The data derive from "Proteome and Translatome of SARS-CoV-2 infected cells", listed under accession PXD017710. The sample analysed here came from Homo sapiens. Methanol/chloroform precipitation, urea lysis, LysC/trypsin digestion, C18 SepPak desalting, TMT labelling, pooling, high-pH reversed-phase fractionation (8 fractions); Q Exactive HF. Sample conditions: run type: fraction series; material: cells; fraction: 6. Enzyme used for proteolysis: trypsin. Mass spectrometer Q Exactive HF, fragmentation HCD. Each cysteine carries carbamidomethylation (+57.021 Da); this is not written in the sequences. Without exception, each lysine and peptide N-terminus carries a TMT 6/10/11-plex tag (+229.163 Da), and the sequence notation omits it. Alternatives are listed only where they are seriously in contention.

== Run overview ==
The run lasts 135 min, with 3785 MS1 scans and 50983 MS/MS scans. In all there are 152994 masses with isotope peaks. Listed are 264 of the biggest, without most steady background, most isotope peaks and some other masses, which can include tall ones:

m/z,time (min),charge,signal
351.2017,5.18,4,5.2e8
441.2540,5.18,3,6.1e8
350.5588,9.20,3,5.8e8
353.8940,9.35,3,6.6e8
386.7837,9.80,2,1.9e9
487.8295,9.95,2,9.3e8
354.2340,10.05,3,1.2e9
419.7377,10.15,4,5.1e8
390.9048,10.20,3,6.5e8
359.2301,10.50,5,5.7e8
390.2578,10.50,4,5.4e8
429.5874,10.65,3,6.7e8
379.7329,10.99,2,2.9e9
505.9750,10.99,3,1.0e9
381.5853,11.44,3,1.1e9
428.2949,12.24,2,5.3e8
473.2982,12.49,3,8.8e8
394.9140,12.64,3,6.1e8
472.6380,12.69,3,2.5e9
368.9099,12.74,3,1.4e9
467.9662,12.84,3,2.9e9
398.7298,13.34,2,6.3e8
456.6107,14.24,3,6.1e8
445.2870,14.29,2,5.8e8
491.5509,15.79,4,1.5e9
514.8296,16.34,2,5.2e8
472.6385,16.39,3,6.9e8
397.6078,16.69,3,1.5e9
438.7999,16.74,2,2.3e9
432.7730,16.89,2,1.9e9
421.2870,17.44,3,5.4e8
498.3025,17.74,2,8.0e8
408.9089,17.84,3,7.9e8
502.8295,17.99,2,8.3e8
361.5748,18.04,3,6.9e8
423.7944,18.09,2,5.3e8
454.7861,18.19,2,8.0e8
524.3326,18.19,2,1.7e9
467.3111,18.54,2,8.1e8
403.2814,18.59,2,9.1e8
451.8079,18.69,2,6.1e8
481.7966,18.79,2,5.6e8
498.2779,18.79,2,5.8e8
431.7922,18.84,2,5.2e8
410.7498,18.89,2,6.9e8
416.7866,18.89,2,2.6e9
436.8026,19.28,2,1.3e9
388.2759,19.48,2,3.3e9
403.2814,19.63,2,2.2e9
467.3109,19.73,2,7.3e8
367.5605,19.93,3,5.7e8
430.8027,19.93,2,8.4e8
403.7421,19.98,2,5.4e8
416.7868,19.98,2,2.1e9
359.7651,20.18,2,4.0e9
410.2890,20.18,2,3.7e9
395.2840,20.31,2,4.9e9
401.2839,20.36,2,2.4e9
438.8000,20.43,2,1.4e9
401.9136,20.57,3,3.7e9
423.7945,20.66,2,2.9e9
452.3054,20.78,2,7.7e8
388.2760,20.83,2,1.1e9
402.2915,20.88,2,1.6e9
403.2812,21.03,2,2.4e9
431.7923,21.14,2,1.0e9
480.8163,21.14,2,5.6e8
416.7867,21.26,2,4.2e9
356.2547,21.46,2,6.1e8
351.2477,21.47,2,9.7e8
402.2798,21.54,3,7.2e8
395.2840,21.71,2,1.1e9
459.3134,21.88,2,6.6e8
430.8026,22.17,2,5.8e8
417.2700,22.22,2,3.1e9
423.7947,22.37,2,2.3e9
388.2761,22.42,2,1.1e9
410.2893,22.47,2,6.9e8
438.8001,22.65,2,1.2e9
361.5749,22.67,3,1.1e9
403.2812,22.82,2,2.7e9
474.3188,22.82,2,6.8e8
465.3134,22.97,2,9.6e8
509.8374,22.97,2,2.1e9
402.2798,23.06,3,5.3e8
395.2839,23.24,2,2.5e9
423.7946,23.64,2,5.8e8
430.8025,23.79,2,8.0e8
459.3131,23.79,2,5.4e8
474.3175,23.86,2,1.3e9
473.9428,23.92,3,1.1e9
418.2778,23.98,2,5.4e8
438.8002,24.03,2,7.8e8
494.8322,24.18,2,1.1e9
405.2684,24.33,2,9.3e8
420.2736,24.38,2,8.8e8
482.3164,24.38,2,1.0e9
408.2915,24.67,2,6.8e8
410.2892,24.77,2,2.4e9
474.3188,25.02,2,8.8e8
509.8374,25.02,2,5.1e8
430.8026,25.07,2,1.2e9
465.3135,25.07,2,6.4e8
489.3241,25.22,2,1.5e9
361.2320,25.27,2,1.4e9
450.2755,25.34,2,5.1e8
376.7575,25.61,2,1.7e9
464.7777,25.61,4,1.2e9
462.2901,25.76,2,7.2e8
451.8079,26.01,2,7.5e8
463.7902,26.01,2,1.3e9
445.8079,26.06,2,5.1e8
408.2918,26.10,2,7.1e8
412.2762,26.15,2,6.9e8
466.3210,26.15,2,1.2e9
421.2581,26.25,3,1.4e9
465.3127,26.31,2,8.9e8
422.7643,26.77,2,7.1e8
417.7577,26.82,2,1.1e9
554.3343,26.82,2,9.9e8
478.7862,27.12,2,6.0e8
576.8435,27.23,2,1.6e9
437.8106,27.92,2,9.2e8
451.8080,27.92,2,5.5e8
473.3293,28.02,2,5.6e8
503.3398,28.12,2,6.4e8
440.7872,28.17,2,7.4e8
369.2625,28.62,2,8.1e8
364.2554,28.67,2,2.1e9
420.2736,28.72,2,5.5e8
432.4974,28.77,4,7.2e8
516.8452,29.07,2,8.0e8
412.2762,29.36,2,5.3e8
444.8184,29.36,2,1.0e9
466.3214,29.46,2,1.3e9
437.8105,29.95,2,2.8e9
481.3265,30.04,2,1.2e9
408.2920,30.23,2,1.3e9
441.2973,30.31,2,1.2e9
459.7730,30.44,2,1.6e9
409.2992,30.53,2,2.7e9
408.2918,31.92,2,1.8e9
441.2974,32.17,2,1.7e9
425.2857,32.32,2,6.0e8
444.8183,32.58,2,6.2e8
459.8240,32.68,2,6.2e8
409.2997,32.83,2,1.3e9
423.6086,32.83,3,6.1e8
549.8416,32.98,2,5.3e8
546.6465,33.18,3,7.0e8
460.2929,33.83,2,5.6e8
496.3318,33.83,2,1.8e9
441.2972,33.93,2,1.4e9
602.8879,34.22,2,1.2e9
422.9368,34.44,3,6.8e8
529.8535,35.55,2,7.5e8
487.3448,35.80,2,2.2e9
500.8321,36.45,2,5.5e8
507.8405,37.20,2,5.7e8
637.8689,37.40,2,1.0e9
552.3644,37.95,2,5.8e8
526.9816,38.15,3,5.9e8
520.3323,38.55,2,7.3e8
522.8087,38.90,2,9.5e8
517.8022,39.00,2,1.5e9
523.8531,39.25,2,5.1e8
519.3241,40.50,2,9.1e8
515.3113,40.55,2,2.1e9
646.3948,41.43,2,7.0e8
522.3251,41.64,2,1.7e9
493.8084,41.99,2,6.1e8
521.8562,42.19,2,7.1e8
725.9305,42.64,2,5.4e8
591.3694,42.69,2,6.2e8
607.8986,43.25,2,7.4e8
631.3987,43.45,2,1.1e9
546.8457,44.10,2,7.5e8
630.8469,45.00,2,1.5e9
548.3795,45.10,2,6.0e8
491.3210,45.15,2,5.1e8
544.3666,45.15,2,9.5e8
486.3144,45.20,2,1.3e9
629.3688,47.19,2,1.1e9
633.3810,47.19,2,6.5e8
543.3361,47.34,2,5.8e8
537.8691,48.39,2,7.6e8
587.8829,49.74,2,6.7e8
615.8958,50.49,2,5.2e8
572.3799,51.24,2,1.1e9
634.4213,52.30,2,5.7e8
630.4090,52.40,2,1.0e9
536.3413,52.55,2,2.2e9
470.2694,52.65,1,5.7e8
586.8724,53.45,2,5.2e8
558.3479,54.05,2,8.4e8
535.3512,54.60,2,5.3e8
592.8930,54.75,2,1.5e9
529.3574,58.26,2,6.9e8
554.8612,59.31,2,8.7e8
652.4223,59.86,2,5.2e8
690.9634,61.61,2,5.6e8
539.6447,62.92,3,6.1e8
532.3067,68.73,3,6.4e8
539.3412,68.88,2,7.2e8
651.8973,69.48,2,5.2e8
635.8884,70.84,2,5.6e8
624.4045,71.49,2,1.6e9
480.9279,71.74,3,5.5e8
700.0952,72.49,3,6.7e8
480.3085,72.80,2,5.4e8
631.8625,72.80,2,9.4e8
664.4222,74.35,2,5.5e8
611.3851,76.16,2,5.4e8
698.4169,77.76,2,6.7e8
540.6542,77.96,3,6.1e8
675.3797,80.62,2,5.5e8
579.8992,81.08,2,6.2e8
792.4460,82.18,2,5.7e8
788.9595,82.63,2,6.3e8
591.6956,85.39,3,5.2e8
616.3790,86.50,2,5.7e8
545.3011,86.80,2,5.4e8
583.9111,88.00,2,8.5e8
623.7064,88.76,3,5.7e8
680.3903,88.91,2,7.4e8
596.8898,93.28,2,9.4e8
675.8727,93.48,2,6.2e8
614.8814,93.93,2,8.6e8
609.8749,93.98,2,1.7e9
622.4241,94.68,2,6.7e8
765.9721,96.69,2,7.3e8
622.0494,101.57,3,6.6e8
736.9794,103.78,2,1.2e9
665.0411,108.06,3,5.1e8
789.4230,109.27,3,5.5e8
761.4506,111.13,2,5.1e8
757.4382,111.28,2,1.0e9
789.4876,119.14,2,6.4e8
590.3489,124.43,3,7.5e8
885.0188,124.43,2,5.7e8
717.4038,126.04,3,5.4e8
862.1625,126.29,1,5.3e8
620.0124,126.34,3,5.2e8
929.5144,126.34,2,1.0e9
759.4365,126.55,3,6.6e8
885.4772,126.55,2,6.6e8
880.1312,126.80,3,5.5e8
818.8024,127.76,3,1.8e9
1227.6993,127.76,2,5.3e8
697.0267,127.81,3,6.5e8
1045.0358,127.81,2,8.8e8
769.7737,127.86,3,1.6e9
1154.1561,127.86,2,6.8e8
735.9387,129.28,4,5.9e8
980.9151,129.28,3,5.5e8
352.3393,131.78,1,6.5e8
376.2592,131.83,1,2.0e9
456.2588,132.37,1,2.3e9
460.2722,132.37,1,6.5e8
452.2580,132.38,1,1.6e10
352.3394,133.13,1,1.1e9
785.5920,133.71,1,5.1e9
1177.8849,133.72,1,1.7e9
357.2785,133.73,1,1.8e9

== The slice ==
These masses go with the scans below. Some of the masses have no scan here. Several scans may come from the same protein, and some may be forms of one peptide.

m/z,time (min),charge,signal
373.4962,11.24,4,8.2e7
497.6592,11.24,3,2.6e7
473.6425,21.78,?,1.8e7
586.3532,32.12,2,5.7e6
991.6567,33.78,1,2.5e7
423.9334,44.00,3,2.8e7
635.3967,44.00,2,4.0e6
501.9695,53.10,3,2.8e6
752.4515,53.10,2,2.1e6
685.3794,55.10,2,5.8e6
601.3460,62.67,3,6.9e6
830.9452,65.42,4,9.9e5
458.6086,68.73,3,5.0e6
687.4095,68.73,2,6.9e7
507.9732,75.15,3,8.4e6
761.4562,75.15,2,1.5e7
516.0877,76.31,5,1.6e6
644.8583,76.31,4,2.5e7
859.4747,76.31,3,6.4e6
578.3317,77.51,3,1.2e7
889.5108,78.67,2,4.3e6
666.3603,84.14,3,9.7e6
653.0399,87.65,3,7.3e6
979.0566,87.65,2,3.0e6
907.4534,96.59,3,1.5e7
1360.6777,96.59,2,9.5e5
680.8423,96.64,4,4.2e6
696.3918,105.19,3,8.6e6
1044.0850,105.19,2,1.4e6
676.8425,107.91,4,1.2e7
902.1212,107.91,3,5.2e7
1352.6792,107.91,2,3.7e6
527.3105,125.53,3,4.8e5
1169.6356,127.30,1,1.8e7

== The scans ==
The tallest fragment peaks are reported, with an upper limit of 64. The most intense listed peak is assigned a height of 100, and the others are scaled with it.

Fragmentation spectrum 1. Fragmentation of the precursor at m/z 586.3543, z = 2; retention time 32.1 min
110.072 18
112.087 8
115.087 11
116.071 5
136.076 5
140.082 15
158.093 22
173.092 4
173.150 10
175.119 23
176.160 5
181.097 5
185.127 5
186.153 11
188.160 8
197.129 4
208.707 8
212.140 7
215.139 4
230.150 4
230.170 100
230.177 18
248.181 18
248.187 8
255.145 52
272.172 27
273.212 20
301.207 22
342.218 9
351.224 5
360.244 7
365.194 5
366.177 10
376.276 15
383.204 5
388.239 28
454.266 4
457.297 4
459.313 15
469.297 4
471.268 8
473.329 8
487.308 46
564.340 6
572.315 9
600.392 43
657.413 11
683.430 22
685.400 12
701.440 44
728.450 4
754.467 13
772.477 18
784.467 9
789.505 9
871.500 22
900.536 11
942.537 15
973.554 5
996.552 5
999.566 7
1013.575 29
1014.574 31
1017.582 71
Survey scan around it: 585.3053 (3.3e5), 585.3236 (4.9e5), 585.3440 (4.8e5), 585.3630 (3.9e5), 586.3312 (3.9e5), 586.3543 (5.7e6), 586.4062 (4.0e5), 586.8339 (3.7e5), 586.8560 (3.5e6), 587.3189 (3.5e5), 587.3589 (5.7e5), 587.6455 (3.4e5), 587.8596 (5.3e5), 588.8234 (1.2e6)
Assignments:
| m/z | ion |
|---|---|
| 112.087 | immonium R-NH3 |
| 158.093 | y1-NH3 |
| 173.092 | int. TA |
| 175.119 | y1 |
| 197.129 | int. LT-H2O |
| 215.139 | int. LT |
| 230.170 | intact tag |
| 255.145 | y2-NH3 |
| 272.172 | y2 |
| 273.212 | a1 |
| 301.207 | b1 |
| 360.244 | a2 |
| 383.204 | y3-NH3 |
| 388.239 | b2 |
| 459.313 | a3 |
| 469.297 | b3-H2O |
| 471.268 | y4 |
| 487.308 | b3 |
| 572.315 | y5 |
| 600.392 | b4 |
| 683.430 | b5-H2O |
| 685.400 | y6 |
| 701.440 | b5 |
| 754.467 | b6-H2O |
| 772.477 | b6 |
| 784.467 | y7 |
| 871.500 | y8 |
| 900.536 | b7 |
ID: ASVLTAQPR
P(correct): 99%
Competing matches: none close

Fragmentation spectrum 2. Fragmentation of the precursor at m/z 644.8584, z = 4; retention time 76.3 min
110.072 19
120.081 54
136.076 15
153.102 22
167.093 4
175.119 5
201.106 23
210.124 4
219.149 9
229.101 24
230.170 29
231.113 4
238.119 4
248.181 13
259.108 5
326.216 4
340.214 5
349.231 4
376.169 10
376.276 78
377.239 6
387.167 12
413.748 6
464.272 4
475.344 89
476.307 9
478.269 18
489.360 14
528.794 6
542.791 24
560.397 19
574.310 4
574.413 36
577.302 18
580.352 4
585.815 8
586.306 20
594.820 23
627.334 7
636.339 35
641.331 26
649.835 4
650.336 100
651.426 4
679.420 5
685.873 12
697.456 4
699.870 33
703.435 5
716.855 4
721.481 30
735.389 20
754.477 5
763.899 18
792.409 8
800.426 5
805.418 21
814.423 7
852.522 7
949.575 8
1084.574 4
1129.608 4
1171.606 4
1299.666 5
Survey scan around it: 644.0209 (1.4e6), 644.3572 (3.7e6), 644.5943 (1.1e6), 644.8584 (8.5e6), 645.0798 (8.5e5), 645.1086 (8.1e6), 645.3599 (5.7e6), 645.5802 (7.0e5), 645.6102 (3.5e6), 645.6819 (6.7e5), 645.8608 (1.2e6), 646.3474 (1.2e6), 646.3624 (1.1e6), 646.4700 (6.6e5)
Assignments:
| m/z | ion |
|---|---|
| 110.072 | immonium H |
| 120.081 | immonium F |
| 201.106 | int. PM-CO |
| 229.101 | int. PM |
| 230.170 | intact tag |
| 340.214 | b4(2+) |
| 376.169 | int. PMF |
| 376.276 | y1 |
| 387.167 | int. GTPM |
| 413.748 | b5(2+) |
| 475.344 | y2 |
| 478.269 | b6(2+) |
| 542.791 | b7(2+) |
| 574.310 | int. PMFVV |
| 574.413 | y3 |
| 577.302 | b8-H2O(2+) |
| 580.352 | b3 |
| 586.306 | b8(2+) |
| 641.331 | b9-H2O(2+) |
| 650.336 | b9(2+) |
| 651.426 | a4 |
| 679.420 | b4 |
| 699.870 | b10(2+) |
| 721.481 | y4 |
| 735.389 | b11(2+) |
| 763.899 | b12(2+) |
| 805.418 | b13-H2O(2+) |
| 814.423 | b13(2+) |
| 852.522 | y5 |
| 949.575 | y6 |
| 1084.574 | b7 |
| 1171.606 | b8 |
| 1299.666 | b9 |
ID: RGHVFEESQVAGTPMFVVK
P(correct): 99%
Competing matches: none close

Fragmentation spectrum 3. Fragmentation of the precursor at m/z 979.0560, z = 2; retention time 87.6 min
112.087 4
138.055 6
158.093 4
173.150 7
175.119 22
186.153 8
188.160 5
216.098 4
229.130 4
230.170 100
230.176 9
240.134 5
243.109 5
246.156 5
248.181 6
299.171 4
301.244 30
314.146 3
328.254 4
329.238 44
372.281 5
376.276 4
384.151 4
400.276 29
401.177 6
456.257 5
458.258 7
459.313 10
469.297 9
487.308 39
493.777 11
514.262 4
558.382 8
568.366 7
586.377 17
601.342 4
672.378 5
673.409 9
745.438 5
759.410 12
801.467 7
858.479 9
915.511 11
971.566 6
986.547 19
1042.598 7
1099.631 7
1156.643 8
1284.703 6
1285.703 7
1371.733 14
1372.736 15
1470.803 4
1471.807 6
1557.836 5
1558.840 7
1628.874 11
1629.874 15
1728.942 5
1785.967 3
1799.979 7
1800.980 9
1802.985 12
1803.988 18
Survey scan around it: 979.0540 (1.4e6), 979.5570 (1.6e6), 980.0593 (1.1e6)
Assignments:
| m/z | ion |
|---|---|
| 112.087 | immonium R-NH3 |
| 158.093 | y1-NH3 |
| 175.119 | y1 |
| 216.098 | int. SQ |
| 229.130 | y2-NH3 |
| 230.170 | intact tag |
| 243.109 | int. QN |
| 246.156 | y2 |
| 299.171 | int. NAI |
| 301.244 | a1 |
| 314.146 | int. QNA |
| 329.238 | b1 |
| 372.281 | a2 |
| 400.276 | b2 |
| 401.177 | int. SQNA |
| 456.257 | y4-NH3 |
| 459.313 | a3 |
| 469.297 | b3-H2O |
| 487.308 | b3 |
| 558.382 | a4 |
| 568.366 | b4-H2O |
| 586.377 | b4 |
| 601.342 | y6 |
| 672.378 | y7 |
| 673.409 | b5 |
| 759.410 | y8 |
| 801.467 | b6 |
| 858.479 | y9 |
| 915.511 | b7 |
| 971.566 | y10 |
| 986.547 | b8 |
| 1042.598 | y11 |
| 1099.631 | b9 |
| 1156.643 | y12 |
| 1284.703 | y13 |
| 1285.703 | y13 13C |
| 1371.733 | y14 |
| 1372.736 | y14 13C |
| 1470.803 | y15 |
| 1471.807 | y15 13C |
| 1557.836 | y16 |
| 1558.840 | y16 13C |
| 1628.874 | y17 |
| 1629.874 | y17 13C |
ID: VASVSQNAIVSAAGNIAR
P(correct): 99%
Competing matches: none close

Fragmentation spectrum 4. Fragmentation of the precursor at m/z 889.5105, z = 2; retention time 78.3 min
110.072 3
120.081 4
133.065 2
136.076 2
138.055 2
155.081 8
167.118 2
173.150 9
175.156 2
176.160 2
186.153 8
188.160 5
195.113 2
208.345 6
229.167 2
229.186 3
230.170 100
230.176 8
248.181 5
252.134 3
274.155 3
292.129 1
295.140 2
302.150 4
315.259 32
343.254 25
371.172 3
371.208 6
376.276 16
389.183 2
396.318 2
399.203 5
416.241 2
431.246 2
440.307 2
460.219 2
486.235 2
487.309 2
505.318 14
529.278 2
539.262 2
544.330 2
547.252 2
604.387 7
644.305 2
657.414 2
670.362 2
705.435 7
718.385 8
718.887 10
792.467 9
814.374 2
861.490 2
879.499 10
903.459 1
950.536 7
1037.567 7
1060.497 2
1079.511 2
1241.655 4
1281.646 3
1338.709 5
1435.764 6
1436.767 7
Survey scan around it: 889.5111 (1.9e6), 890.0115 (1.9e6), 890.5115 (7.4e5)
Assignments:
| m/z | ion |
|---|---|
| 120.081 | immonium F |
| 155.081 | int. PG |
| 167.118 | int. PP-CO |
| 195.113 | int. PP |
| 230.170 | intact tag |
| 252.134 | int. PPG |
| 292.129 | int. GFS |
| 302.150 | int. PGF |
| 315.259 | a1 |
| 343.254 | b1 |
| 376.276 | y1 |
| 389.183 | int. PGFS |
| 399.203 | int. PPGF |
| 431.246 | y6-H2O(2+) |
| 440.307 | b2 |
| 460.219 | int. PGFSA |
| 486.235 | int. PPGFS |
| 487.309 | y2-H2O |
| 505.318 | y2 |
| 547.252 | int. PGFSAS |
| 604.387 | y3 |
| 705.435 | y4 |
| 718.385 | y12(2+) |
| 718.887 | y12(2+) 13C |
| 792.467 | y5 |
| 861.490 | y6-H2O |
| 879.499 | y6 |
| 950.536 | y7 |
| 1037.567 | y8 |
| 1241.655 | y10 |
| 1338.709 | y11 |
| 1435.764 | y12 |
| 1436.767 | y12 13C |
ID: LPPGFSASSTVEK
P(correct): 99%
Competing matches: none close

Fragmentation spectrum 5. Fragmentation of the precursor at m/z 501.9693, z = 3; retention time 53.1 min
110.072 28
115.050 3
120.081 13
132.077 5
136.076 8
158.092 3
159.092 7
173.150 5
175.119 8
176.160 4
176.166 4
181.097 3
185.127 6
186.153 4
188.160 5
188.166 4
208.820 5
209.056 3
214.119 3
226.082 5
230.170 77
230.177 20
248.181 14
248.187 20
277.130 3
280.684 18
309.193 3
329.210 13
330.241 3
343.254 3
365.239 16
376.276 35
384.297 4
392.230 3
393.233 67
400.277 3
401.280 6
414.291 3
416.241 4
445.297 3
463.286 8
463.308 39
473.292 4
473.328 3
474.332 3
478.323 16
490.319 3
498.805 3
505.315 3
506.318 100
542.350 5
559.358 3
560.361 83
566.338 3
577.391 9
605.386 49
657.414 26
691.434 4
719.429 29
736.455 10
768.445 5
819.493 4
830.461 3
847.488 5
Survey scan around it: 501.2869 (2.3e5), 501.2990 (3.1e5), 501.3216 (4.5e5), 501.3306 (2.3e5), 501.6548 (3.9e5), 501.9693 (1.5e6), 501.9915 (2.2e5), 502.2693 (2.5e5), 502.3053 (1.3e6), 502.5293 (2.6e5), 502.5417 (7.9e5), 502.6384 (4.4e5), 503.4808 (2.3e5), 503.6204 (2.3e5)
Assignments:
| m/z | ion |
|---|---|
| 136.076 | immonium Y |
| 214.119 | int. VN |
| 230.170 | intact tag |
| 280.684 | y3(2+) |
| 329.210 | y4(2+) |
| 365.239 | a1 |
| 376.276 | y1 |
| 393.233 | b1 |
| 445.297 | y2-H2O |
| 463.308 | y2 |
| 478.323 | a2 |
| 506.318 | b2 |
| 542.350 | y3-H2O |
| 560.361 | y3 |
| 577.391 | a3 |
| 605.386 | b3 |
| 657.414 | y4 |
| 691.434 | a4 |
| 719.429 | b4 |
| 768.445 | y5-NH3 |
| 819.493 | a5 |
| 830.461 | b5-NH3 |
| 847.488 | b5 |
ID: YLVNQPPSK
P(correct): 99%
Competing matches: none close

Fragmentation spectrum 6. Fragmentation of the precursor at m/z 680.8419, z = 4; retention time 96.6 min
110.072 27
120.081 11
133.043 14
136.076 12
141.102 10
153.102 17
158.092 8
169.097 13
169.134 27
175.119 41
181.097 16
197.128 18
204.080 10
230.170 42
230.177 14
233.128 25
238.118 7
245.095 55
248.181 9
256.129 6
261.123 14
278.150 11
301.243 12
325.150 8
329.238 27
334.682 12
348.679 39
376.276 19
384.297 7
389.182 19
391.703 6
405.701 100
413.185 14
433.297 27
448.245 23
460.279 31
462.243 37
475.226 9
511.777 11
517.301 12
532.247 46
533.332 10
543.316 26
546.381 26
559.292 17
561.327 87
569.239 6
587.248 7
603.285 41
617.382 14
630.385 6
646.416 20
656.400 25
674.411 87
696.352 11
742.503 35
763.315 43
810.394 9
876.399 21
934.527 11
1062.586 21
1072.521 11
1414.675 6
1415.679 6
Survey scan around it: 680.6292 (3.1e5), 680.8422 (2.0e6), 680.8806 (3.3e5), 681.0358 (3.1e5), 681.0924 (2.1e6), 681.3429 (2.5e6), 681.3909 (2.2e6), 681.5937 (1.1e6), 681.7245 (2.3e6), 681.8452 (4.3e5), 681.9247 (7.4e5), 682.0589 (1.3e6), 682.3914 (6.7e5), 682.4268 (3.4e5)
Assignments:
| m/z | ion |
|---|---|
| 133.043 | immonium C(cam) |
| 136.076 | immonium Y |
| 141.102 | int. PA-CO |
| 158.092 | y1-NH3 |
| 169.097 | int. PA |
| 169.134 | int. PV-CO |
| 175.119 | y1 |
| 197.128 | int. PV |
| 230.170 | intact tag |
| 233.128 | int. PY-CO |
| 238.118 | y4(2+) |
| 245.095 | int. PM(+15.99) |
| 256.129 | int. PAS |
| 261.123 | int. PY |
| 301.243 | a1 |
| 329.238 | b1 |
| 389.182 | int. PYQ |
| 413.185 | int. PM(+15.99)PA |
| 460.279 | b2 |
| 475.226 | y4 |
| 532.247 | y5 |
| 533.332 | a3 |
| 543.316 | b3-H2O |
| 561.327 | b3 |
| 587.248 | int. PM(+15.99)PASS |
| 603.285 | y6 |
| 646.416 | a4 |
| 656.400 | b4-H2O |
| 674.411 | b4 |
| 763.315 | y7 |
| 876.399 | y8 |
| 934.527 | b6 |
| 1062.586 | b7 |
| 1072.521 | y10 |
| 1414.675 | y14 |
| 1415.679 | y14 13C |
ID: VMTIPYQPM(+15.99)PASSPVICAGGQDR
P(correct): 99%
Competing matches: none close

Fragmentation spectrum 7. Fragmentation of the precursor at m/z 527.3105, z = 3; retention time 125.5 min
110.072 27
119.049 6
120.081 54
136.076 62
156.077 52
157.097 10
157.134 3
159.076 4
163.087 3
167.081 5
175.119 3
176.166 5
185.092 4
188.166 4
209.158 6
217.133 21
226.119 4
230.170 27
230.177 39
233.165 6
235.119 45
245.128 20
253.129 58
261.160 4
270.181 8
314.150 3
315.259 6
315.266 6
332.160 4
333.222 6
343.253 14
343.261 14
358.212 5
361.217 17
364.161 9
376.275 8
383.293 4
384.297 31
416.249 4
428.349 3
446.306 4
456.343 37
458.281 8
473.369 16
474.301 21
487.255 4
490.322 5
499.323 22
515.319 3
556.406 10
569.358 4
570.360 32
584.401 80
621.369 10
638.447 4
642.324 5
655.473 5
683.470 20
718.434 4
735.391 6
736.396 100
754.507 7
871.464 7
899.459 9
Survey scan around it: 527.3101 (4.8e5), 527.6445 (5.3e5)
Assignments:
| m/z | ion |
|---|---|
| 110.072 | immonium H |
| 120.081 | immonium F |
| 156.077 | y1 |
| 230.170 | intact tag |
| 235.119 | y2-H2O |
| 253.129 | y2 |
| 314.150 | int. SPF-H2O |
| 315.259 | a1 |
| 332.160 | int. SPF |
| 343.253 | b1 |
| 358.212 | int. PFL |
| 364.161 | y3-H2O |
| 428.349 | a2 |
| 456.343 | b2 |
| 487.255 | int. PFLE |
| 556.406 | a3 |
| 584.401 | b3 |
| 642.324 | y5 |
| 655.473 | a4 |
| 683.470 | b4 |
| 754.507 | b5 |
ID: LLQVASPFLEPH
P(correct): 90%
Competing matches: none close

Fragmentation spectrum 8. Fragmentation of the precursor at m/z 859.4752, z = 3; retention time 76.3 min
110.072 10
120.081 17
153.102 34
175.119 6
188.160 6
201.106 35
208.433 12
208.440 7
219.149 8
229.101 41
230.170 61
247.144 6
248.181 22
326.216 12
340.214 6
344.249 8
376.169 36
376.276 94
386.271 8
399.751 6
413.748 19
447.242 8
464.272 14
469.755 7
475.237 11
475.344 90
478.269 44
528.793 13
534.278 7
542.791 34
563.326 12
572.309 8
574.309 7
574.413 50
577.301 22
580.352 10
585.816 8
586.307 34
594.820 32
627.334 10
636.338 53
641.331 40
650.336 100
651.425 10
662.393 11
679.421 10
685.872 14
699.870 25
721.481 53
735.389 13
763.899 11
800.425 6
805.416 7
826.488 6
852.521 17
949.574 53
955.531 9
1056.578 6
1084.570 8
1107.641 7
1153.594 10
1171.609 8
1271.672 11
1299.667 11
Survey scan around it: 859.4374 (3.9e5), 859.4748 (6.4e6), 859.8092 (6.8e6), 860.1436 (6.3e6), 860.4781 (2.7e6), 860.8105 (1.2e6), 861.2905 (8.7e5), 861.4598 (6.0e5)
The same neutral mass as scan 2, in a different charge state and at about the same time. Shared peaks include that scan's b11(2+), b12(2+), y1, y2, y3, y4, y5 and y6.
Assignments:
| m/z | ion |
|---|---|
| 110.072 | immonium H |
| 120.081 | immonium F |
| 201.106 | int. PM-CO |
| 219.149 | int. VF-CO |
| 229.101 | int. PM |
| 230.170 | intact tag |
| 247.144 | int. VF |
| 340.214 | b4(2+) |
| 376.169 | int. PMF |
| 376.276 | y1 |
| 386.271 | b1 |
| 413.748 | b5(2+) |
| 469.755 | b6-NH3(2+) |
| 475.237 | int. PMFV |
| 475.344 | y2 |
| 478.269 | b6(2+) |
| 534.278 | b7-NH3(2+) |
| 542.791 | b7(2+) |
| 563.326 | b3-NH3 |
| 574.309 | int. PMFVV |
| 574.413 | y3 |
| 577.301 | b8-H2O(2+) |
| 580.352 | b3 |
| 586.307 | b8(2+) |
| 641.331 | b9-H2O(2+) |
| 650.336 | b9(2+) |
| 651.425 | a4 |
| 662.393 | b4-NH3 |
| 679.421 | b4 |
| 699.870 | b10(2+) |
| 721.481 | y4 |
| 735.389 | b11(2+) |
| 763.899 | b12(2+) |
| 805.416 | b13-H2O(2+) |
| 826.488 | b5 |
| 852.521 | y5 |
| 949.574 | y6 |
| 955.531 | b6 |
| 1056.578 | a7 |
| 1084.570 | b7 |
| 1107.641 | y8 |
| 1153.594 | b8-H2O |
| 1171.609 | b8 |
| 1271.672 | a9 |
| 1299.667 | b9 |
ID: RGHVFEESQVAGTPMFVVK
P(correct): 99%
Competing matches: none close

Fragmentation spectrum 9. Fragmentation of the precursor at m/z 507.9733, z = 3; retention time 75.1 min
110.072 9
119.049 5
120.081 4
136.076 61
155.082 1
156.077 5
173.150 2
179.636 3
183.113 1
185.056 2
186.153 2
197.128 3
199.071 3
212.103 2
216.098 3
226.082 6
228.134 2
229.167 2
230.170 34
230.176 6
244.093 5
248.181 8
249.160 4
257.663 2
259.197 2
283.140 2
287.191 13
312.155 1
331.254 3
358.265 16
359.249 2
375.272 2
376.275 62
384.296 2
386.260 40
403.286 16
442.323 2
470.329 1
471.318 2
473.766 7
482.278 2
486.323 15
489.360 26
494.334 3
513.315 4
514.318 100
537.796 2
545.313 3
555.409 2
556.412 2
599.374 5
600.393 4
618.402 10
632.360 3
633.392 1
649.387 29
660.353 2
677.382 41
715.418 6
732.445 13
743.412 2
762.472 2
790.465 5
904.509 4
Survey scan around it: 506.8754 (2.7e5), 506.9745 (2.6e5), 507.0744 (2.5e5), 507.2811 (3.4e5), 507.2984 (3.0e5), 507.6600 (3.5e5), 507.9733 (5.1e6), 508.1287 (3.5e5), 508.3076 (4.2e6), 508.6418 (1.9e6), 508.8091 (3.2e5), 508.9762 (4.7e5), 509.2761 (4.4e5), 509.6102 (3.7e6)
Assignments:
| m/z | ion |
|---|---|
| 136.076 | immonium Y |
| 216.098 | int. NE-CO |
| 226.082 | int. NE-H2O |
| 228.134 | int. VQ |
| 230.170 | intact tag |
| 244.093 | int. NE |
| 259.197 | a1 |
| 287.191 | b1 |
| 358.265 | a2 |
| 359.249 | y1-NH3 |
| 376.275 | y1 |
| 386.260 | b2 |
| 486.323 | a3 |
| 489.360 | y2 |
| 514.318 | b3 |
| 600.393 | y3-H2O |
| 618.402 | y3 |
| 649.387 | a4 |
| 660.353 | b4-NH3 |
| 677.382 | b4 |
| 715.418 | y4-NH3 |
| 732.445 | y4 |
| 762.472 | a5 |
| 790.465 | b5 |
| 904.509 | b6 |
ID: GVQYLNEIK
P(correct): 99%
Competing matches: none close

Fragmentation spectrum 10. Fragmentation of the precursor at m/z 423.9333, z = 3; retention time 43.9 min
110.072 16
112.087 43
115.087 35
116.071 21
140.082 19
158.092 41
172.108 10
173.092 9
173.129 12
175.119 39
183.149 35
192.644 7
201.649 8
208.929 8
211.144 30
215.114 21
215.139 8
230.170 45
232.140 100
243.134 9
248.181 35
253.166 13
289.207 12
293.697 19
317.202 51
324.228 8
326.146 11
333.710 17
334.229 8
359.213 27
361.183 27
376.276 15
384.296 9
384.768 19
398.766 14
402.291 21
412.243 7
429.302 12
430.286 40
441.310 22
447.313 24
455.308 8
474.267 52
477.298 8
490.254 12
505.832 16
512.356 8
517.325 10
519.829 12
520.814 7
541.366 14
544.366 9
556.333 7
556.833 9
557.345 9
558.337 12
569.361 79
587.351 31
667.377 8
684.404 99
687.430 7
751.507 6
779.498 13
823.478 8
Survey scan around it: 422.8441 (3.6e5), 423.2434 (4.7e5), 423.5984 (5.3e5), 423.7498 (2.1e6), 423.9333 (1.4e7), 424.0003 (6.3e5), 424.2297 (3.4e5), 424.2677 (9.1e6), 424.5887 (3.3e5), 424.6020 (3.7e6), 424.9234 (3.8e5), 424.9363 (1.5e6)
Assignments:
| m/z | ion |
|---|---|
| 112.087 | immonium R-NH3 |
| 158.092 | y1-NH3 |
| 175.119 | y1 |
| 183.149 | int. PL-CO |
| 211.144 | int. PL |
| 215.114 | y2-NH3 |
| 215.139 | int. LE-CO |
| 230.170 | intact tag |
| 232.140 | y2 |
| 243.134 | int. LE |
| 289.207 | a1 |
| 293.697 | b3(2+) |
| 317.202 | b1 |
| 324.228 | int. PLL |
| 333.710 | b4-NH3(2+) |
| 361.183 | y3 |
| 398.766 | b5(2+) |
| 402.291 | a2 |
| 412.243 | y7-NH3(2+) |
| 430.286 | b2 |
| 455.308 | b6(2+) |
| 474.267 | y4 |
| 477.298 | y8(2+) |
| 519.829 | b7(2+) |
| 569.361 | b3-NH3 |
| 587.351 | y5 |
| 667.377 | y6-NH3 |
| 684.404 | y6 |
| 779.498 | b5-NH3 |
| 823.478 | y7-NH3 |
ID: SIRPLLEGR
P(correct): 99%
Competing matches: none close

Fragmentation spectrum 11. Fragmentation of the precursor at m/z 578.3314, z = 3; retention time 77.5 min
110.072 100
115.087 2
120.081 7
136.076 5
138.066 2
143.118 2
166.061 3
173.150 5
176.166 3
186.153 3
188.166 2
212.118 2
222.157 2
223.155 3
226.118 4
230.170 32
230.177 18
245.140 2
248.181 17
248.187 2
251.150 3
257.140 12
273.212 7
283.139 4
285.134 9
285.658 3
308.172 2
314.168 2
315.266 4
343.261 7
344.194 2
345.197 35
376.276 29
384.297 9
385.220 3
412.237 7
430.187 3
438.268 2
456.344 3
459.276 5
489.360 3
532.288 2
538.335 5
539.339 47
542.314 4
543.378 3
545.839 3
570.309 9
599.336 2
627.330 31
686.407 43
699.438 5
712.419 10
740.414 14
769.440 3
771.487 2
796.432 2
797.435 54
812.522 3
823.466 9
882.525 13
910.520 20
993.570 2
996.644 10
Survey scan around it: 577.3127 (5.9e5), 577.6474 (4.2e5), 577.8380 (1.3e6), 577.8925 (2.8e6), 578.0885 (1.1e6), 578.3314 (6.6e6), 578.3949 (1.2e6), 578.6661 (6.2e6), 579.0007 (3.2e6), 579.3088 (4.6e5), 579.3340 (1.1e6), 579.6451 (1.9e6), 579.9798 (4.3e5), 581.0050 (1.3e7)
Assignments:
| m/z | ion |
|---|---|
| 110.072 | immonium H |
| 120.081 | immonium F |
| 136.076 | immonium Y |
| 223.155 | int. LH-CO |
| 226.118 | int. PQ |
| 230.170 | intact tag |
| 251.150 | int. LH |
| 257.140 | int. HF-CO |
| 283.139 | int. PQG |
| 285.134 | int. HF |
| 308.172 | int. GLH |
| 345.197 | b1 |
| 376.276 | y1 |
| 412.237 | y4(2+) |
| 539.339 | y2 |
| 542.314 | a3 |
| 570.309 | b3 |
| 599.336 | a4 |
| 627.330 | b4 |
| 686.407 | y3 |
| 712.419 | a5 |
| 740.414 | b5 |
| 769.440 | a6 |
| 797.435 | b6 |
| 823.466 | y4 |
| 882.525 | a7 |
| 910.520 | b7 |
| 993.570 | y6 |
ID: DPQGLGLHFYK
P(correct): 99%
Competing matches: none close

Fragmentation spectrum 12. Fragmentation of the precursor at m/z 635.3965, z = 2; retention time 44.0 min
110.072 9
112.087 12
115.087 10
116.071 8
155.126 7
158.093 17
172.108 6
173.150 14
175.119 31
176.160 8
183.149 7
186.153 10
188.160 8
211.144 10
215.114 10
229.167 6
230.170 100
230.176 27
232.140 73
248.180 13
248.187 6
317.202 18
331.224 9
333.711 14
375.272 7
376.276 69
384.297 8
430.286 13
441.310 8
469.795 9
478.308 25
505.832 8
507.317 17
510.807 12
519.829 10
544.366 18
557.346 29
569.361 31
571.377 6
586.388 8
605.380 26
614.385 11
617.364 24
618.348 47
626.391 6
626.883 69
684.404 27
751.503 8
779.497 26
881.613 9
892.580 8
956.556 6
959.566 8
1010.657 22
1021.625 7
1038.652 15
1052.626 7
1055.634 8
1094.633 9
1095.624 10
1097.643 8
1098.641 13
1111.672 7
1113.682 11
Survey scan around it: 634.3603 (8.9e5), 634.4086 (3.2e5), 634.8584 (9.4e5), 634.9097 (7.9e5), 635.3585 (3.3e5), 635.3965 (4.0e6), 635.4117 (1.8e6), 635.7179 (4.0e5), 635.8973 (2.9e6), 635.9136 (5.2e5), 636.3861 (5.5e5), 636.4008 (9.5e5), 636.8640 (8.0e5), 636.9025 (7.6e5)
The same neutral mass as scan 10, at another charge and at about the same time. The peaks in common include that scan's b1, b2, b7(2+), y1, y2 and y6.
Assignments:
| m/z | ion |
|---|---|
| 112.087 | immonium R-NH3 |
| 158.093 | y1-NH3 |
| 175.119 | y1 |
| 215.114 | y2-NH3 |
| 230.170 | intact tag |
| 232.140 | y2 |
| 317.202 | b1 |
| 333.711 | b4-NH3(2+) |
| 430.286 | b2 |
| 519.829 | b7(2+) |
| 569.361 | b3-NH3 |
| 586.388 | b3 |
| 626.391 | precursor-H2O(2+) |
| 626.883 | precursor-NH3(2+) |
| 684.404 | y6 |
| 779.497 | b5-NH3 |
| 892.580 | b6-NH3 |
| 1010.657 | a7 |
| 1021.625 | b7-NH3 |
| 1038.652 | b7 |
ID: SIRPLLEGR
P(correct): 98%
Competing matches: none close

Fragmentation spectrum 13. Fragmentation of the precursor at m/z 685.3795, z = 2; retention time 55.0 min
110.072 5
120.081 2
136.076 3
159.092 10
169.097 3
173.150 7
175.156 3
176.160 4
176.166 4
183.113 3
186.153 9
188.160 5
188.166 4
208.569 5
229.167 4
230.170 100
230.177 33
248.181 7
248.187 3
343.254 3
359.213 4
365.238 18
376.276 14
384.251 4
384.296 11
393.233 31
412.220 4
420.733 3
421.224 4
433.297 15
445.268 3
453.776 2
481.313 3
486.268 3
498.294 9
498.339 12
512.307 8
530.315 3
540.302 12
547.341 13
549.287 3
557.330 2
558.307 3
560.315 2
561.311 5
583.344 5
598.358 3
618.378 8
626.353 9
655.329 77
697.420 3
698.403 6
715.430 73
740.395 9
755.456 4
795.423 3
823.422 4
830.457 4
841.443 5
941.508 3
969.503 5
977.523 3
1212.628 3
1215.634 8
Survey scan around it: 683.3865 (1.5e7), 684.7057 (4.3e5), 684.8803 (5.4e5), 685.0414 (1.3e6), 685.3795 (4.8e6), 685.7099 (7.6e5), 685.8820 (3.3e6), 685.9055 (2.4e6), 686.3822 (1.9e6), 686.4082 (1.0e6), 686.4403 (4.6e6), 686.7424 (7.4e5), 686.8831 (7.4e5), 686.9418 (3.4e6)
Assignments:
| m/z | ion |
|---|---|
| 120.081 | immonium F |
| 136.076 | immonium Y |
| 169.097 | int. PA |
| 230.170 | intact tag |
| 365.238 | a1 |
| 376.276 | y1 |
| 393.233 | b1 |
| 433.297 | y2 |
| 512.307 | a2 |
| 530.315 | y3-NH3 |
| 540.302 | b2 |
| 547.341 | y3 |
| 618.378 | y4 |
| 655.329 | b3 |
| 698.403 | y5-NH3 |
| 715.430 | y5 |
| 795.423 | a5 |
| 823.422 | b5 |
| 830.457 | y6 |
| 977.523 | y7 |
ID: YFDPANGK
P(correct): 99%
Competing matches: none close

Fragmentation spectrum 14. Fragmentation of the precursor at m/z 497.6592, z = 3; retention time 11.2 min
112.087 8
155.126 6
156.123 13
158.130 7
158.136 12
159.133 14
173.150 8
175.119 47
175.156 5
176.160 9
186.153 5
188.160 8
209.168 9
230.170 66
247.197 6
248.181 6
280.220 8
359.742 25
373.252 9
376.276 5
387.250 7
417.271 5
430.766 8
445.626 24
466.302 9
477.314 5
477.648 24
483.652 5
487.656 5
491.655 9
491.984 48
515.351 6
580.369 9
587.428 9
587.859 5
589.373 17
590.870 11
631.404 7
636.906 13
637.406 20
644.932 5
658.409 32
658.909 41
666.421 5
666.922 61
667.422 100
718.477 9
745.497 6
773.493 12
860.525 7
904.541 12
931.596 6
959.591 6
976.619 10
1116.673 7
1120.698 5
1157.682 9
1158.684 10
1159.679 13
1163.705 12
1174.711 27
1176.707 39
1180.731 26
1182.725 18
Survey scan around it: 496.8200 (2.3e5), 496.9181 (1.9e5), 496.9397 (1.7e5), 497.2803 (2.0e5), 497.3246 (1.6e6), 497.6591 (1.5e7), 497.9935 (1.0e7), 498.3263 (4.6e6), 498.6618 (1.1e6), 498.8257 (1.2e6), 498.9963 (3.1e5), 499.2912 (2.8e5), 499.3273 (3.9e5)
Assignments:
| m/z | ion |
|---|---|
| 112.087 | immonium R-NH3 |
| 175.119 | y1 |
| 230.170 | intact tag |
| 359.742 | y4(2+) |
| 387.250 | b3(2+) |
| 430.766 | b4(2+) |
| 491.655 | precursor-H2O(3+) |
| 491.984 | precursor-NH3(3+) |
| 515.351 | y2-NH3 |
| 587.428 | b1 |
| 718.477 | y4 |
| 745.497 | a3 |
| 773.493 | b3 |
| 860.525 | b4 |
| 904.541 | y6 |
| 931.596 | a5 |
| 959.591 | b5 |
ID: KGESVKR
P(correct): 98%
Competing matches: none close

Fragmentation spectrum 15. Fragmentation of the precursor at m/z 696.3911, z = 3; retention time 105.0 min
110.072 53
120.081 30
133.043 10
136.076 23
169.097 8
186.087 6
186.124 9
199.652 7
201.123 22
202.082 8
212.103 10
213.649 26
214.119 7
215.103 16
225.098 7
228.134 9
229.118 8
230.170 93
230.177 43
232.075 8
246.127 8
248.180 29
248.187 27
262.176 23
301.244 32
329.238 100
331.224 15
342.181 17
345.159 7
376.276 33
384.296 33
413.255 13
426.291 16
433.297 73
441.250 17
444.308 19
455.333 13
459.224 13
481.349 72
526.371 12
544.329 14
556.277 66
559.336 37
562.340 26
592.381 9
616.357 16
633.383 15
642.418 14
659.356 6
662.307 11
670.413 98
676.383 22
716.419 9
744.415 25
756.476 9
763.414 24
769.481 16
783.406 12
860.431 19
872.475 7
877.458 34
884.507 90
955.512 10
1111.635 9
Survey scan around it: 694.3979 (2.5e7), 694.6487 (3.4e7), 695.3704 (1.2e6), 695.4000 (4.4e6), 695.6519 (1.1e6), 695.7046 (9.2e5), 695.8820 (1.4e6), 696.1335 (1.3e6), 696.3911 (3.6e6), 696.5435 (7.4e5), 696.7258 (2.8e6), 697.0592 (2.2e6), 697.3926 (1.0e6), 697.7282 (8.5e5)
Assignments:
| m/z | ion |
|---|---|
| 120.081 | immonium F |
| 186.124 | int. NV-CO |
| 201.123 | int. DL-CO |
| 202.082 | int. NS |
| 214.119 | int. NV |
| 215.103 | int. VD |
| 228.134 | int. LN |
| 229.118 | int. DL |
| 230.170 | intact tag |
| 301.244 | a1 |
| 329.238 | b1 |
| 342.181 | int. PPF |
| 376.276 | y1 |
| 426.291 | b2 |
| 433.297 | y2 |
| 441.250 | int. PPFV |
| 459.224 | int. PFVD |
| 544.329 | y3-H2O |
| 556.277 | int. PPFVD |
| 562.340 | y3 |
| 642.418 | a4 |
| 659.356 | y4-NH3 |
| 670.413 | b4 |
| 676.383 | y4 |
| 763.414 | y5 |
| 769.481 | b5 |
| 860.431 | y6-NH3 |
| 877.458 | y6 |
| 884.507 | b6 |
| 1111.635 | b8 |
ID: VPPFVDLNVNSNEGK
P(correct): 99%
Competing matches: none close

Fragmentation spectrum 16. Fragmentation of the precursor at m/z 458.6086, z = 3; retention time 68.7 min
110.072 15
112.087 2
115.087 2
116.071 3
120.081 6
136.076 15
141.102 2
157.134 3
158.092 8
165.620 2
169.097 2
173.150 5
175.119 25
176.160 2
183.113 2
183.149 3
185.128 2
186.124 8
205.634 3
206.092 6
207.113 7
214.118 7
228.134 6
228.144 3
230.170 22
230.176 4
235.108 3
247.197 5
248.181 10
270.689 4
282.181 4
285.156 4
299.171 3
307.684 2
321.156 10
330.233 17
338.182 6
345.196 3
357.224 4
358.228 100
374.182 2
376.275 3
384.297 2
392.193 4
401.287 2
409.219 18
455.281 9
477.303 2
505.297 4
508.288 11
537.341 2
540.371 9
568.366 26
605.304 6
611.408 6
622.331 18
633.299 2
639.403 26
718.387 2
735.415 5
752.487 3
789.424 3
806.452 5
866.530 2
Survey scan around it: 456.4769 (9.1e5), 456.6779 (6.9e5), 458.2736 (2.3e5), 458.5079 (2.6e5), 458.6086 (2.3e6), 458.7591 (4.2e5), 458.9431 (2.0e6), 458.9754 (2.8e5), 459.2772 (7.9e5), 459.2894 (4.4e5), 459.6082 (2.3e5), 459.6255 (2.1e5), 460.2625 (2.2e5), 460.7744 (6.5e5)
Assignments:
| m/z | ion |
|---|---|
| 112.087 | immonium R-NH3 |
| 136.076 | immonium Y |
| 157.134 | int. LA-CO |
| 158.092 | y1-NH3 |
| 175.119 | y1 |
| 185.128 | int. LA |
| 186.124 | int. NV-CO |
| 207.113 | int. AY-CO |
| 214.118 | int. NV |
| 228.134 | int. LN |
| 230.170 | intact tag |
| 235.108 | int. AY |
| 282.181 | int. PLA |
| 285.156 | int. NVA |
| 299.171 | int. ALN |
| 321.156 | y2-NH3 |
| 330.233 | a1 |
| 338.182 | y2 |
| 358.228 | b1 |
| 392.193 | y3-NH3 |
| 409.219 | y3 |
| 455.281 | b2 |
| 508.288 | y4 |
| 540.371 | a3 |
| 568.366 | b3 |
| 605.304 | y5-NH3 |
| 611.408 | a4 |
| 622.331 | y5 |
| 639.403 | b4 |
| 718.387 | y6-NH3 |
| 735.415 | y6 |
| 752.487 | b5 |
| 789.424 | y7-NH3 |
| 806.452 | y7 |
| 866.530 | b6 |
ID: QPLALNVAYR
P(correct): 99%
Competing matches: none close

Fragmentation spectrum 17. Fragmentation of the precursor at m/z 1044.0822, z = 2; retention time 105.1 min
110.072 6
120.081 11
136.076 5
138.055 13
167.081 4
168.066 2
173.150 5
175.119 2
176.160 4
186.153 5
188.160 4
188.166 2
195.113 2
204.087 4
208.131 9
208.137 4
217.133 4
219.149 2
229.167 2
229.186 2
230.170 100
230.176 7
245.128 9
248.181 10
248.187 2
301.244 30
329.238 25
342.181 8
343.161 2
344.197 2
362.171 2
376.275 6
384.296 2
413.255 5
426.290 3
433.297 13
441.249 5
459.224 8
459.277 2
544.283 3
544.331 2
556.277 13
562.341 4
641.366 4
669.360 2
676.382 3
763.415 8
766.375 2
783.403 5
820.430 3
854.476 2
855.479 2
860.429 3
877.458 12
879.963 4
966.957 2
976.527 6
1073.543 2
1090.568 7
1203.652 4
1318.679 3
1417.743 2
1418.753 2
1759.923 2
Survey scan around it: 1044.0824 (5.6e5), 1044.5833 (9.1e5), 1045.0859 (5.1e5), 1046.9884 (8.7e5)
Same neutral mass as scan 15, at another charge and at about the same time. Shared peaks include that scan's b1, b2, y1, y2, y3, y4, y5 and y6.
Assignments:
| m/z | ion |
|---|---|
| 120.081 | immonium F |
| 230.170 | intact tag |
| 301.244 | a1 |
| 329.238 | b1 |
| 342.181 | int. PPF |
| 343.161 | int. DLN |
| 344.197 | int. PFV |
| 362.171 | int. FVD |
| 376.275 | y1 |
| 426.290 | b2 |
| 433.297 | y2 |
| 441.249 | int. PPFV |
| 459.224 | int. PFVD |
| 544.331 | y3-H2O |
| 556.277 | int. PPFVD |
| 562.341 | y3 |
| 669.360 | int. PPFVDL |
| 676.382 | y4 |
| 763.415 | y5 |
| 860.429 | y6-NH3 |
| 877.458 | y6 |
| 879.963 | y14(2+) |
| 976.527 | y7 |
| 1073.543 | y8-NH3 |
| 1090.568 | y8 |
| 1203.652 | y9 |
| 1318.679 | y10 |
| 1417.743 | y11 |
| 1418.753 | y11 13C |
ID: VPPFVDLNVNSNEGK
P(correct): 99%
Competing matches: none close

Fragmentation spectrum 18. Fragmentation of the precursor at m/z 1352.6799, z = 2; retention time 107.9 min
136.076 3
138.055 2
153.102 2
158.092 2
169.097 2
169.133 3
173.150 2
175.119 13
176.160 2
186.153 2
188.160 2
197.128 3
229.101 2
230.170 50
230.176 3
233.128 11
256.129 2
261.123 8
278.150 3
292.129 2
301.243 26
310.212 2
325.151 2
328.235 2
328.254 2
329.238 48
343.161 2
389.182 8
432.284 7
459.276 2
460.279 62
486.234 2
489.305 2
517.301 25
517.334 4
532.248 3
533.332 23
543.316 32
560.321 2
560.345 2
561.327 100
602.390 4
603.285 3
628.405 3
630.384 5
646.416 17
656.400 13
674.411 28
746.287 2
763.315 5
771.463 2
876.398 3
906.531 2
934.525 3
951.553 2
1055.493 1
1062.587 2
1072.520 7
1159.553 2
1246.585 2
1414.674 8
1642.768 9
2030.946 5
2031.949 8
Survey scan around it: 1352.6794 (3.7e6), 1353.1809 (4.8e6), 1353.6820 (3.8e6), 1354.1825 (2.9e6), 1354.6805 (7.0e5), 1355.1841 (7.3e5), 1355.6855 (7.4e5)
Relative to scan 6, the neutral mass is about 15.99 Da lighter. Recurring here: scan 6's b7, y1, y5, y6, y7, y8, y10 and y14.
Assignments:
| m/z | ion |
|---|---|
| 136.076 | immonium Y |
| 158.092 | y1-NH3 |
| 169.097 | int. PA |
| 169.133 | int. PV-CO |
| 175.119 | y1 |
| 197.128 | int. PV |
| 229.101 | int. PM |
| 230.170 | intact tag |
| 233.128 | int. PY-CO |
| 256.129 | int. PAS |
| 261.123 | int. PY |
| 292.129 | int. YQ |
| 301.243 | a1 |
| 310.212 | int. PVI |
| 329.238 | b1 |
| 343.161 | int. PASS |
| 389.182 | int. PYQ |
| 432.284 | a2 |
| 460.279 | b2 |
| 486.234 | int. PYQP |
| 532.248 | y5 |
| 533.332 | a3 |
| 543.316 | b3-H2O |
| 561.327 | b3 |
| 603.285 | y6 |
| 646.416 | a4 |
| 656.400 | b4-H2O |
| 674.411 | b4 |
| 746.287 | y7-NH3 |
| 763.315 | y7 |
| 771.463 | b5 |
| 876.398 | y8 |
| 906.531 | a6 |
| 934.525 | b6 |
| 1055.493 | y10-NH3 |
| 1062.587 | b7 |
| 1072.520 | y10 |
| 1159.553 | y11 |
| 1246.585 | y12 |
| 1414.674 | y14 |
| 1642.768 | y16 |
| 2030.946 | y19 |
| 2031.949 | y19 13C |
ID: VMTIPYQPMPASSPVICAGGQDR
P(correct): 99%
Competing matches: none close

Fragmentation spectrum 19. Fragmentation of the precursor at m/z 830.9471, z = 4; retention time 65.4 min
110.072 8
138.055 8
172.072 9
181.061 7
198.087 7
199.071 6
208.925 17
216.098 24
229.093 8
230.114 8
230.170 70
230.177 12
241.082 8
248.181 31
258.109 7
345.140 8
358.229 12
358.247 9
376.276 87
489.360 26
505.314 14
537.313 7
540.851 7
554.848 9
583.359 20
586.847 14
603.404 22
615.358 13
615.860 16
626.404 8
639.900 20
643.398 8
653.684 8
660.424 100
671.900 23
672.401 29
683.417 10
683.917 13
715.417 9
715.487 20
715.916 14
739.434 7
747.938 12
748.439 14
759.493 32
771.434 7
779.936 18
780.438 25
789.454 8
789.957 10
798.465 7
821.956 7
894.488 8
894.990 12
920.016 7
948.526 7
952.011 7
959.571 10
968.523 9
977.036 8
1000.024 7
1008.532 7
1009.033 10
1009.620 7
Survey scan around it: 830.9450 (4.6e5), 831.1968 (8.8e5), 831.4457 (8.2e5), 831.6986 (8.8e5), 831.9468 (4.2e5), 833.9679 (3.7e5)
Assignments:
| m/z | ion |
|---|---|
| 172.072 | int. NG |
| 198.087 | int. SQ-H2O |
| 216.098 | int. SQ |
| 229.093 | int. NGG |
| 230.114 | int. TQ |
| 230.170 | intact tag |
| 258.109 | int. QE |
| 345.140 | int. SQE |
| 358.229 | b1 |
| 358.247 | b2(2+) |
| 376.276 | y1 |
| 489.360 | y2 |
| 537.313 | b5(2+) |
| 586.847 | b6(2+) |
| 603.404 | y3 |
| 615.358 | b7(2+) |
| 615.860 | b7(2+) 13C |
| 643.398 | y4-NH3 |
| 660.424 | y4 |
| 671.900 | b8(2+) |
| 672.401 | b8(2+) 13C |
| 715.417 | b9(2+) |
| 715.487 | b2 |
| 715.916 | b9(2+) 13C |
| 759.493 | y5 |
| 779.936 | b10(2+) |
| 780.438 | b10(2+) 13C |
| 894.488 | b12(2+) |
| 894.990 | b12(2+) 13C |
| 959.571 | b4 |
| 1000.024 | b15-NH3(2+) |
| 1008.532 | b15(2+) |
| 1009.033 | b15(2+) 13C |
| 1009.620 | b5-CH4SO |
ID: QKPM(+15.99)NVGLSETQNGGMSQEAVGNIK
P(correct): 99%
Competing matches: none close

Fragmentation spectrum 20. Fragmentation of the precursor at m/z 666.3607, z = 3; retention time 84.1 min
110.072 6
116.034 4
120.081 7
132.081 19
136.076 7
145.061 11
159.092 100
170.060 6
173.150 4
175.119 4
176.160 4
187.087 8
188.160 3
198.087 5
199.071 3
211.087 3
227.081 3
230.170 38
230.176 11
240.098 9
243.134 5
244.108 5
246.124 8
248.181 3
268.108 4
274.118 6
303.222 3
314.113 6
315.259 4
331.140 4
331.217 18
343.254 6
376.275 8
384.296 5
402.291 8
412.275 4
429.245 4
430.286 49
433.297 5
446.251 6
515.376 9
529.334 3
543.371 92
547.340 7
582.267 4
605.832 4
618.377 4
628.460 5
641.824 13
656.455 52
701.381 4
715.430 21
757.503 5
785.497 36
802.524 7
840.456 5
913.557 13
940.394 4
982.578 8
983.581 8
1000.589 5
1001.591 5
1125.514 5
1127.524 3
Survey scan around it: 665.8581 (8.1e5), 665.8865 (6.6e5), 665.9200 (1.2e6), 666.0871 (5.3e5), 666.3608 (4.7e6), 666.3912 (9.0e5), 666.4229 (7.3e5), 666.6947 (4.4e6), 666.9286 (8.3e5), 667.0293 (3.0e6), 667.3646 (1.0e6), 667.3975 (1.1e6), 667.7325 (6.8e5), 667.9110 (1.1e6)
Compared with scan 13, this peptide measures about 627.32 Da heavier. The peaks in common include scan 13's y1, y2, y3, y4 and y5.
Assignments:
| m/z | ion |
|---|---|
| 120.081 | immonium F |
| 136.076 | immonium Y |
| 159.092 | immonium W |
| 230.170 | intact tag |
| 315.259 | a1 |
| 343.254 | b1 |
| 376.275 | y1 |
| 429.245 | b5(2+) |
| 433.297 | y2 |
| 529.334 | b2 |
| 547.340 | y3 |
| 582.267 | int. DRYF |
| 618.377 | y4 |
| 641.824 | b8(2+) |
| 701.381 | b4 |
| 715.430 | y5 |
| 840.456 | b5-NH3 |
ID: LWGDRYFDPANGK
P(correct): 99%
Competing matches: none close

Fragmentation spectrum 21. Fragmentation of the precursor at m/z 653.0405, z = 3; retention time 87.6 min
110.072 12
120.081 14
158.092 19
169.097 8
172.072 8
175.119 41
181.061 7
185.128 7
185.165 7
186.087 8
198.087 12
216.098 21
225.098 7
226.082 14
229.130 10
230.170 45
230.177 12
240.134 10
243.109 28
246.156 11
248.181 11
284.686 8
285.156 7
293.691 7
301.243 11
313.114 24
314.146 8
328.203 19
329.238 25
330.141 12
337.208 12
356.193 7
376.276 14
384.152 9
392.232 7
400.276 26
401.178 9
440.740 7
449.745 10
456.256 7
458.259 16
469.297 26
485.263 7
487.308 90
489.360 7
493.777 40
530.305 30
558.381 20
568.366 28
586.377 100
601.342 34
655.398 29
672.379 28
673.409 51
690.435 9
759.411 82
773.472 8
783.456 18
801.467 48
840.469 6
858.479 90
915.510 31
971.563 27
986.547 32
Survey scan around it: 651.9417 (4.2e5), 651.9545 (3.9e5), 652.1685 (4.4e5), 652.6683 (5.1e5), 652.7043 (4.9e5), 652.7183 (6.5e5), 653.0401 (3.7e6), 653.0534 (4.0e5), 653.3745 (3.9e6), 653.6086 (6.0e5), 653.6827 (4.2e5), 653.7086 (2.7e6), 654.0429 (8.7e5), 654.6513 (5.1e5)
Same neutral mass as scan 3, in a different charge state and at about the same time. The peaks in common include scan 3's b8, y1, y2, y6, y7, y8, y9 and y10.
Assignments:
| m/z | ion |
|---|---|
| 158.092 | y1-NH3 |
| 172.072 | int. GN |
| 175.119 | y1 |
| 185.128 | int. AI |
| 186.087 | int. NA |
| 198.087 | int. SQ-H2O |
| 216.098 | int. SQ |
| 229.130 | y2-NH3 |
| 230.170 | intact tag |
| 243.109 | int. QN |
| 246.156 | y2 |
| 285.156 | int. GNI |
| 301.243 | a1 |
| 314.146 | int. QNA |
| 329.238 | b1 |
| 330.141 | int. SQN |
| 356.193 | int. AGNI |
| 400.276 | b2 |
| 401.178 | int. SQNA |
| 456.256 | y4-NH3 |
| 469.297 | b3-H2O |
| 487.308 | b3 |
| 530.305 | y5 |
| 558.381 | a4 |
| 568.366 | b4-H2O |
| 586.377 | b4 |
| 601.342 | y6 |
| 655.398 | b5-H2O |
| 672.379 | y7 |
| 673.409 | b5 |
| 759.411 | y8 |
| 773.472 | a6 |
| 783.456 | b6-H2O |
| 801.467 | b6 |
| 840.469 | y9-H2O |
| 858.479 | y9 |
| 915.510 | b7 |
| 971.563 | y10 |
| 986.547 | b8 |
ID: VASVSQNAIVSAAGNIAR
P(correct): 99%
Competing matches: none close

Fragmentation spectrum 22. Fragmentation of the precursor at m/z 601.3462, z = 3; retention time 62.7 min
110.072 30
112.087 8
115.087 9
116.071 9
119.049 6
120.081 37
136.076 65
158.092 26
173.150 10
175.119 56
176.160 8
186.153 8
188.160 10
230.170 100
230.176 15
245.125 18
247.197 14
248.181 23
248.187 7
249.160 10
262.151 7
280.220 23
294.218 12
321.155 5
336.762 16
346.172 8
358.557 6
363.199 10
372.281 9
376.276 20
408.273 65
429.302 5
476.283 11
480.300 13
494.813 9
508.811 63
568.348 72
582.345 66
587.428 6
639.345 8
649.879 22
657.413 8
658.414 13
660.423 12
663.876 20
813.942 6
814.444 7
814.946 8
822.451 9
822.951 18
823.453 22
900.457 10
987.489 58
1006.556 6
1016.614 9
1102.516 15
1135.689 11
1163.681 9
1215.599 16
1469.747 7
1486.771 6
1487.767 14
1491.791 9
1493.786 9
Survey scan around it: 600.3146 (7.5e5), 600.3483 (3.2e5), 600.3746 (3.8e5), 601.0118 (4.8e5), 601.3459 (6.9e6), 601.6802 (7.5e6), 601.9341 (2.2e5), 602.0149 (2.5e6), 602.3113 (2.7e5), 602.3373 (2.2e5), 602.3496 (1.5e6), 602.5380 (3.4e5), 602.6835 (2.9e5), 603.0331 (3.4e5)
Assignments:
| m/z | ion |
|---|---|
| 112.087 | immonium R-NH3 |
| 120.081 | immonium F |
| 136.076 | immonium Y |
| 158.092 | y1-NH3 |
| 175.119 | y1 |
| 230.170 | intact tag |
| 245.125 | y2-NH3 |
| 262.151 | y2 |
| 294.218 | b1(2+) |
| 346.172 | y3-NH3 |
| 363.199 | y3 |
| 408.273 | b3(2+) |
| 476.283 | y4 |
| 480.300 | b5(2+) |
| 508.811 | b6(2+) |
| 582.345 | b7(2+) |
| 587.428 | b1 |
| 639.345 | y5 |
| 663.876 | b8(2+) |
| 900.457 | y8 |
| 987.489 | y9 |
| 1016.614 | b6 |
| 1102.516 | y10 |
| 1135.689 | a7 |
| 1163.681 | b7 |
| 1215.599 | y11 |
ID: KLDSGGFYITSR
P(correct): 99%
Competing matches: none close

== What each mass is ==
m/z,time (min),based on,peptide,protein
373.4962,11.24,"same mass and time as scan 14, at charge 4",KGESVKR,PCBP1
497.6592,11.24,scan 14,KGESVKR,PCBP1
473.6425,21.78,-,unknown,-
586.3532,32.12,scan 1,ASVLTAQPR,EEF2
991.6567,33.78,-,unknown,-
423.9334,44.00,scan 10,SIRPLLEGR,DDX18
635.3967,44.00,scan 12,SIRPLLEGR,DDX18
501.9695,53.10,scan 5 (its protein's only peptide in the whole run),YLVNQPPSK,SLC27A3 (rests on one peptide)
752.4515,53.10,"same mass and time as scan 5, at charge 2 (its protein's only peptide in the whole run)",YLVNQPPSK,SLC27A3 (rests on one peptide)
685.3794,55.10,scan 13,YFDPANGK,EEF2
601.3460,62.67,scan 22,KLDSGGFYITSR,SRC
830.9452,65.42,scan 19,QKPM(+15.99)NVGLSETQNGGMSQEAVGNIK,DDX18
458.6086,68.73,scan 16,QPLALNVAYR,ILF2
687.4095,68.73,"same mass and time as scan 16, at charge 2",QPLALNVAYR,ILF2
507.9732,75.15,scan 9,GVQYLNEIK,EEF2
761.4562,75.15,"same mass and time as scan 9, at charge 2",GVQYLNEIK,EEF2
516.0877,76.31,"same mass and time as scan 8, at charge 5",RGHVFEESQVAGTPMFVVK,EEF2
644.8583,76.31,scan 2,RGHVFEESQVAGTPMFVVK,EEF2
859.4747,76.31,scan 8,RGHVFEESQVAGTPMFVVK,EEF2
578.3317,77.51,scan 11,DPQGLGLHFYK,NUP155
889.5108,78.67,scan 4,LPPGFSASSTVEK,NUP155
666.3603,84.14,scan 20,LWGDRYFDPANGK,EEF2
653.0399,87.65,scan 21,VASVSQNAIVSAAGNIAR,NUP155
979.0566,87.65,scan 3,VASVSQNAIVSAAGNIAR,NUP155
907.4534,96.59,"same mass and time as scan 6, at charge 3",VMTIPYQPM(+15.99)PASSPVICAGGQDR,PCBP1
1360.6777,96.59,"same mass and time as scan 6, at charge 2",VMTIPYQPM(+15.99)PASSPVICAGGQDR,PCBP1
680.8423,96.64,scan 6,VMTIPYQPM(+15.99)PASSPVICAGGQDR,PCBP1
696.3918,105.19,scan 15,VPPFVDLNVNSNEGK,DDX18
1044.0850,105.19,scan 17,VPPFVDLNVNSNEGK,DDX18
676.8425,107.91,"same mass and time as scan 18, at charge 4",VMTIPYQPMPASSPVICAGGQDR,PCBP1
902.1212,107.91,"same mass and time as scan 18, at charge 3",VMTIPYQPMPASSPVICAGGQDR,PCBP1
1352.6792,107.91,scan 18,VMTIPYQPMPASSPVICAGGQDR,PCBP1
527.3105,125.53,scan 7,LLQVASPFLEPH,NUP155
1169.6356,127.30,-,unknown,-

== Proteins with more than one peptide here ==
- Scans 1, 2, 8, 9, 13 and 20: 5 peptides of Elongation factor 2 (EEF2, P13639). These scans cover residues 260-272, 668-676, 731-739 and 767-785 of its 858 residues.
- Scans 3, 4, 7, 11 and 21: 4 peptides of Nuclear pore complex protein Nup155 (NUP155, O75694). These scans cover residues 315-332, 392-404, 941-951 and 1052-1063 of its 1391 residues.
- Scans 6, 14 and 18: 2 peptides of Poly(rC)-binding protein 1 (PCBP1, Q15365). These scans cover residues 32-38 and 178-200 of its 356 residues.
- Scans 10, 12, 15, 17 and 19: 3 peptides of ATP-dependent RNA helicase DDX18 (DDX18, Q9NVP1). These scans cover residues 58-82, 209-217 and 617-631 of its 670 residues.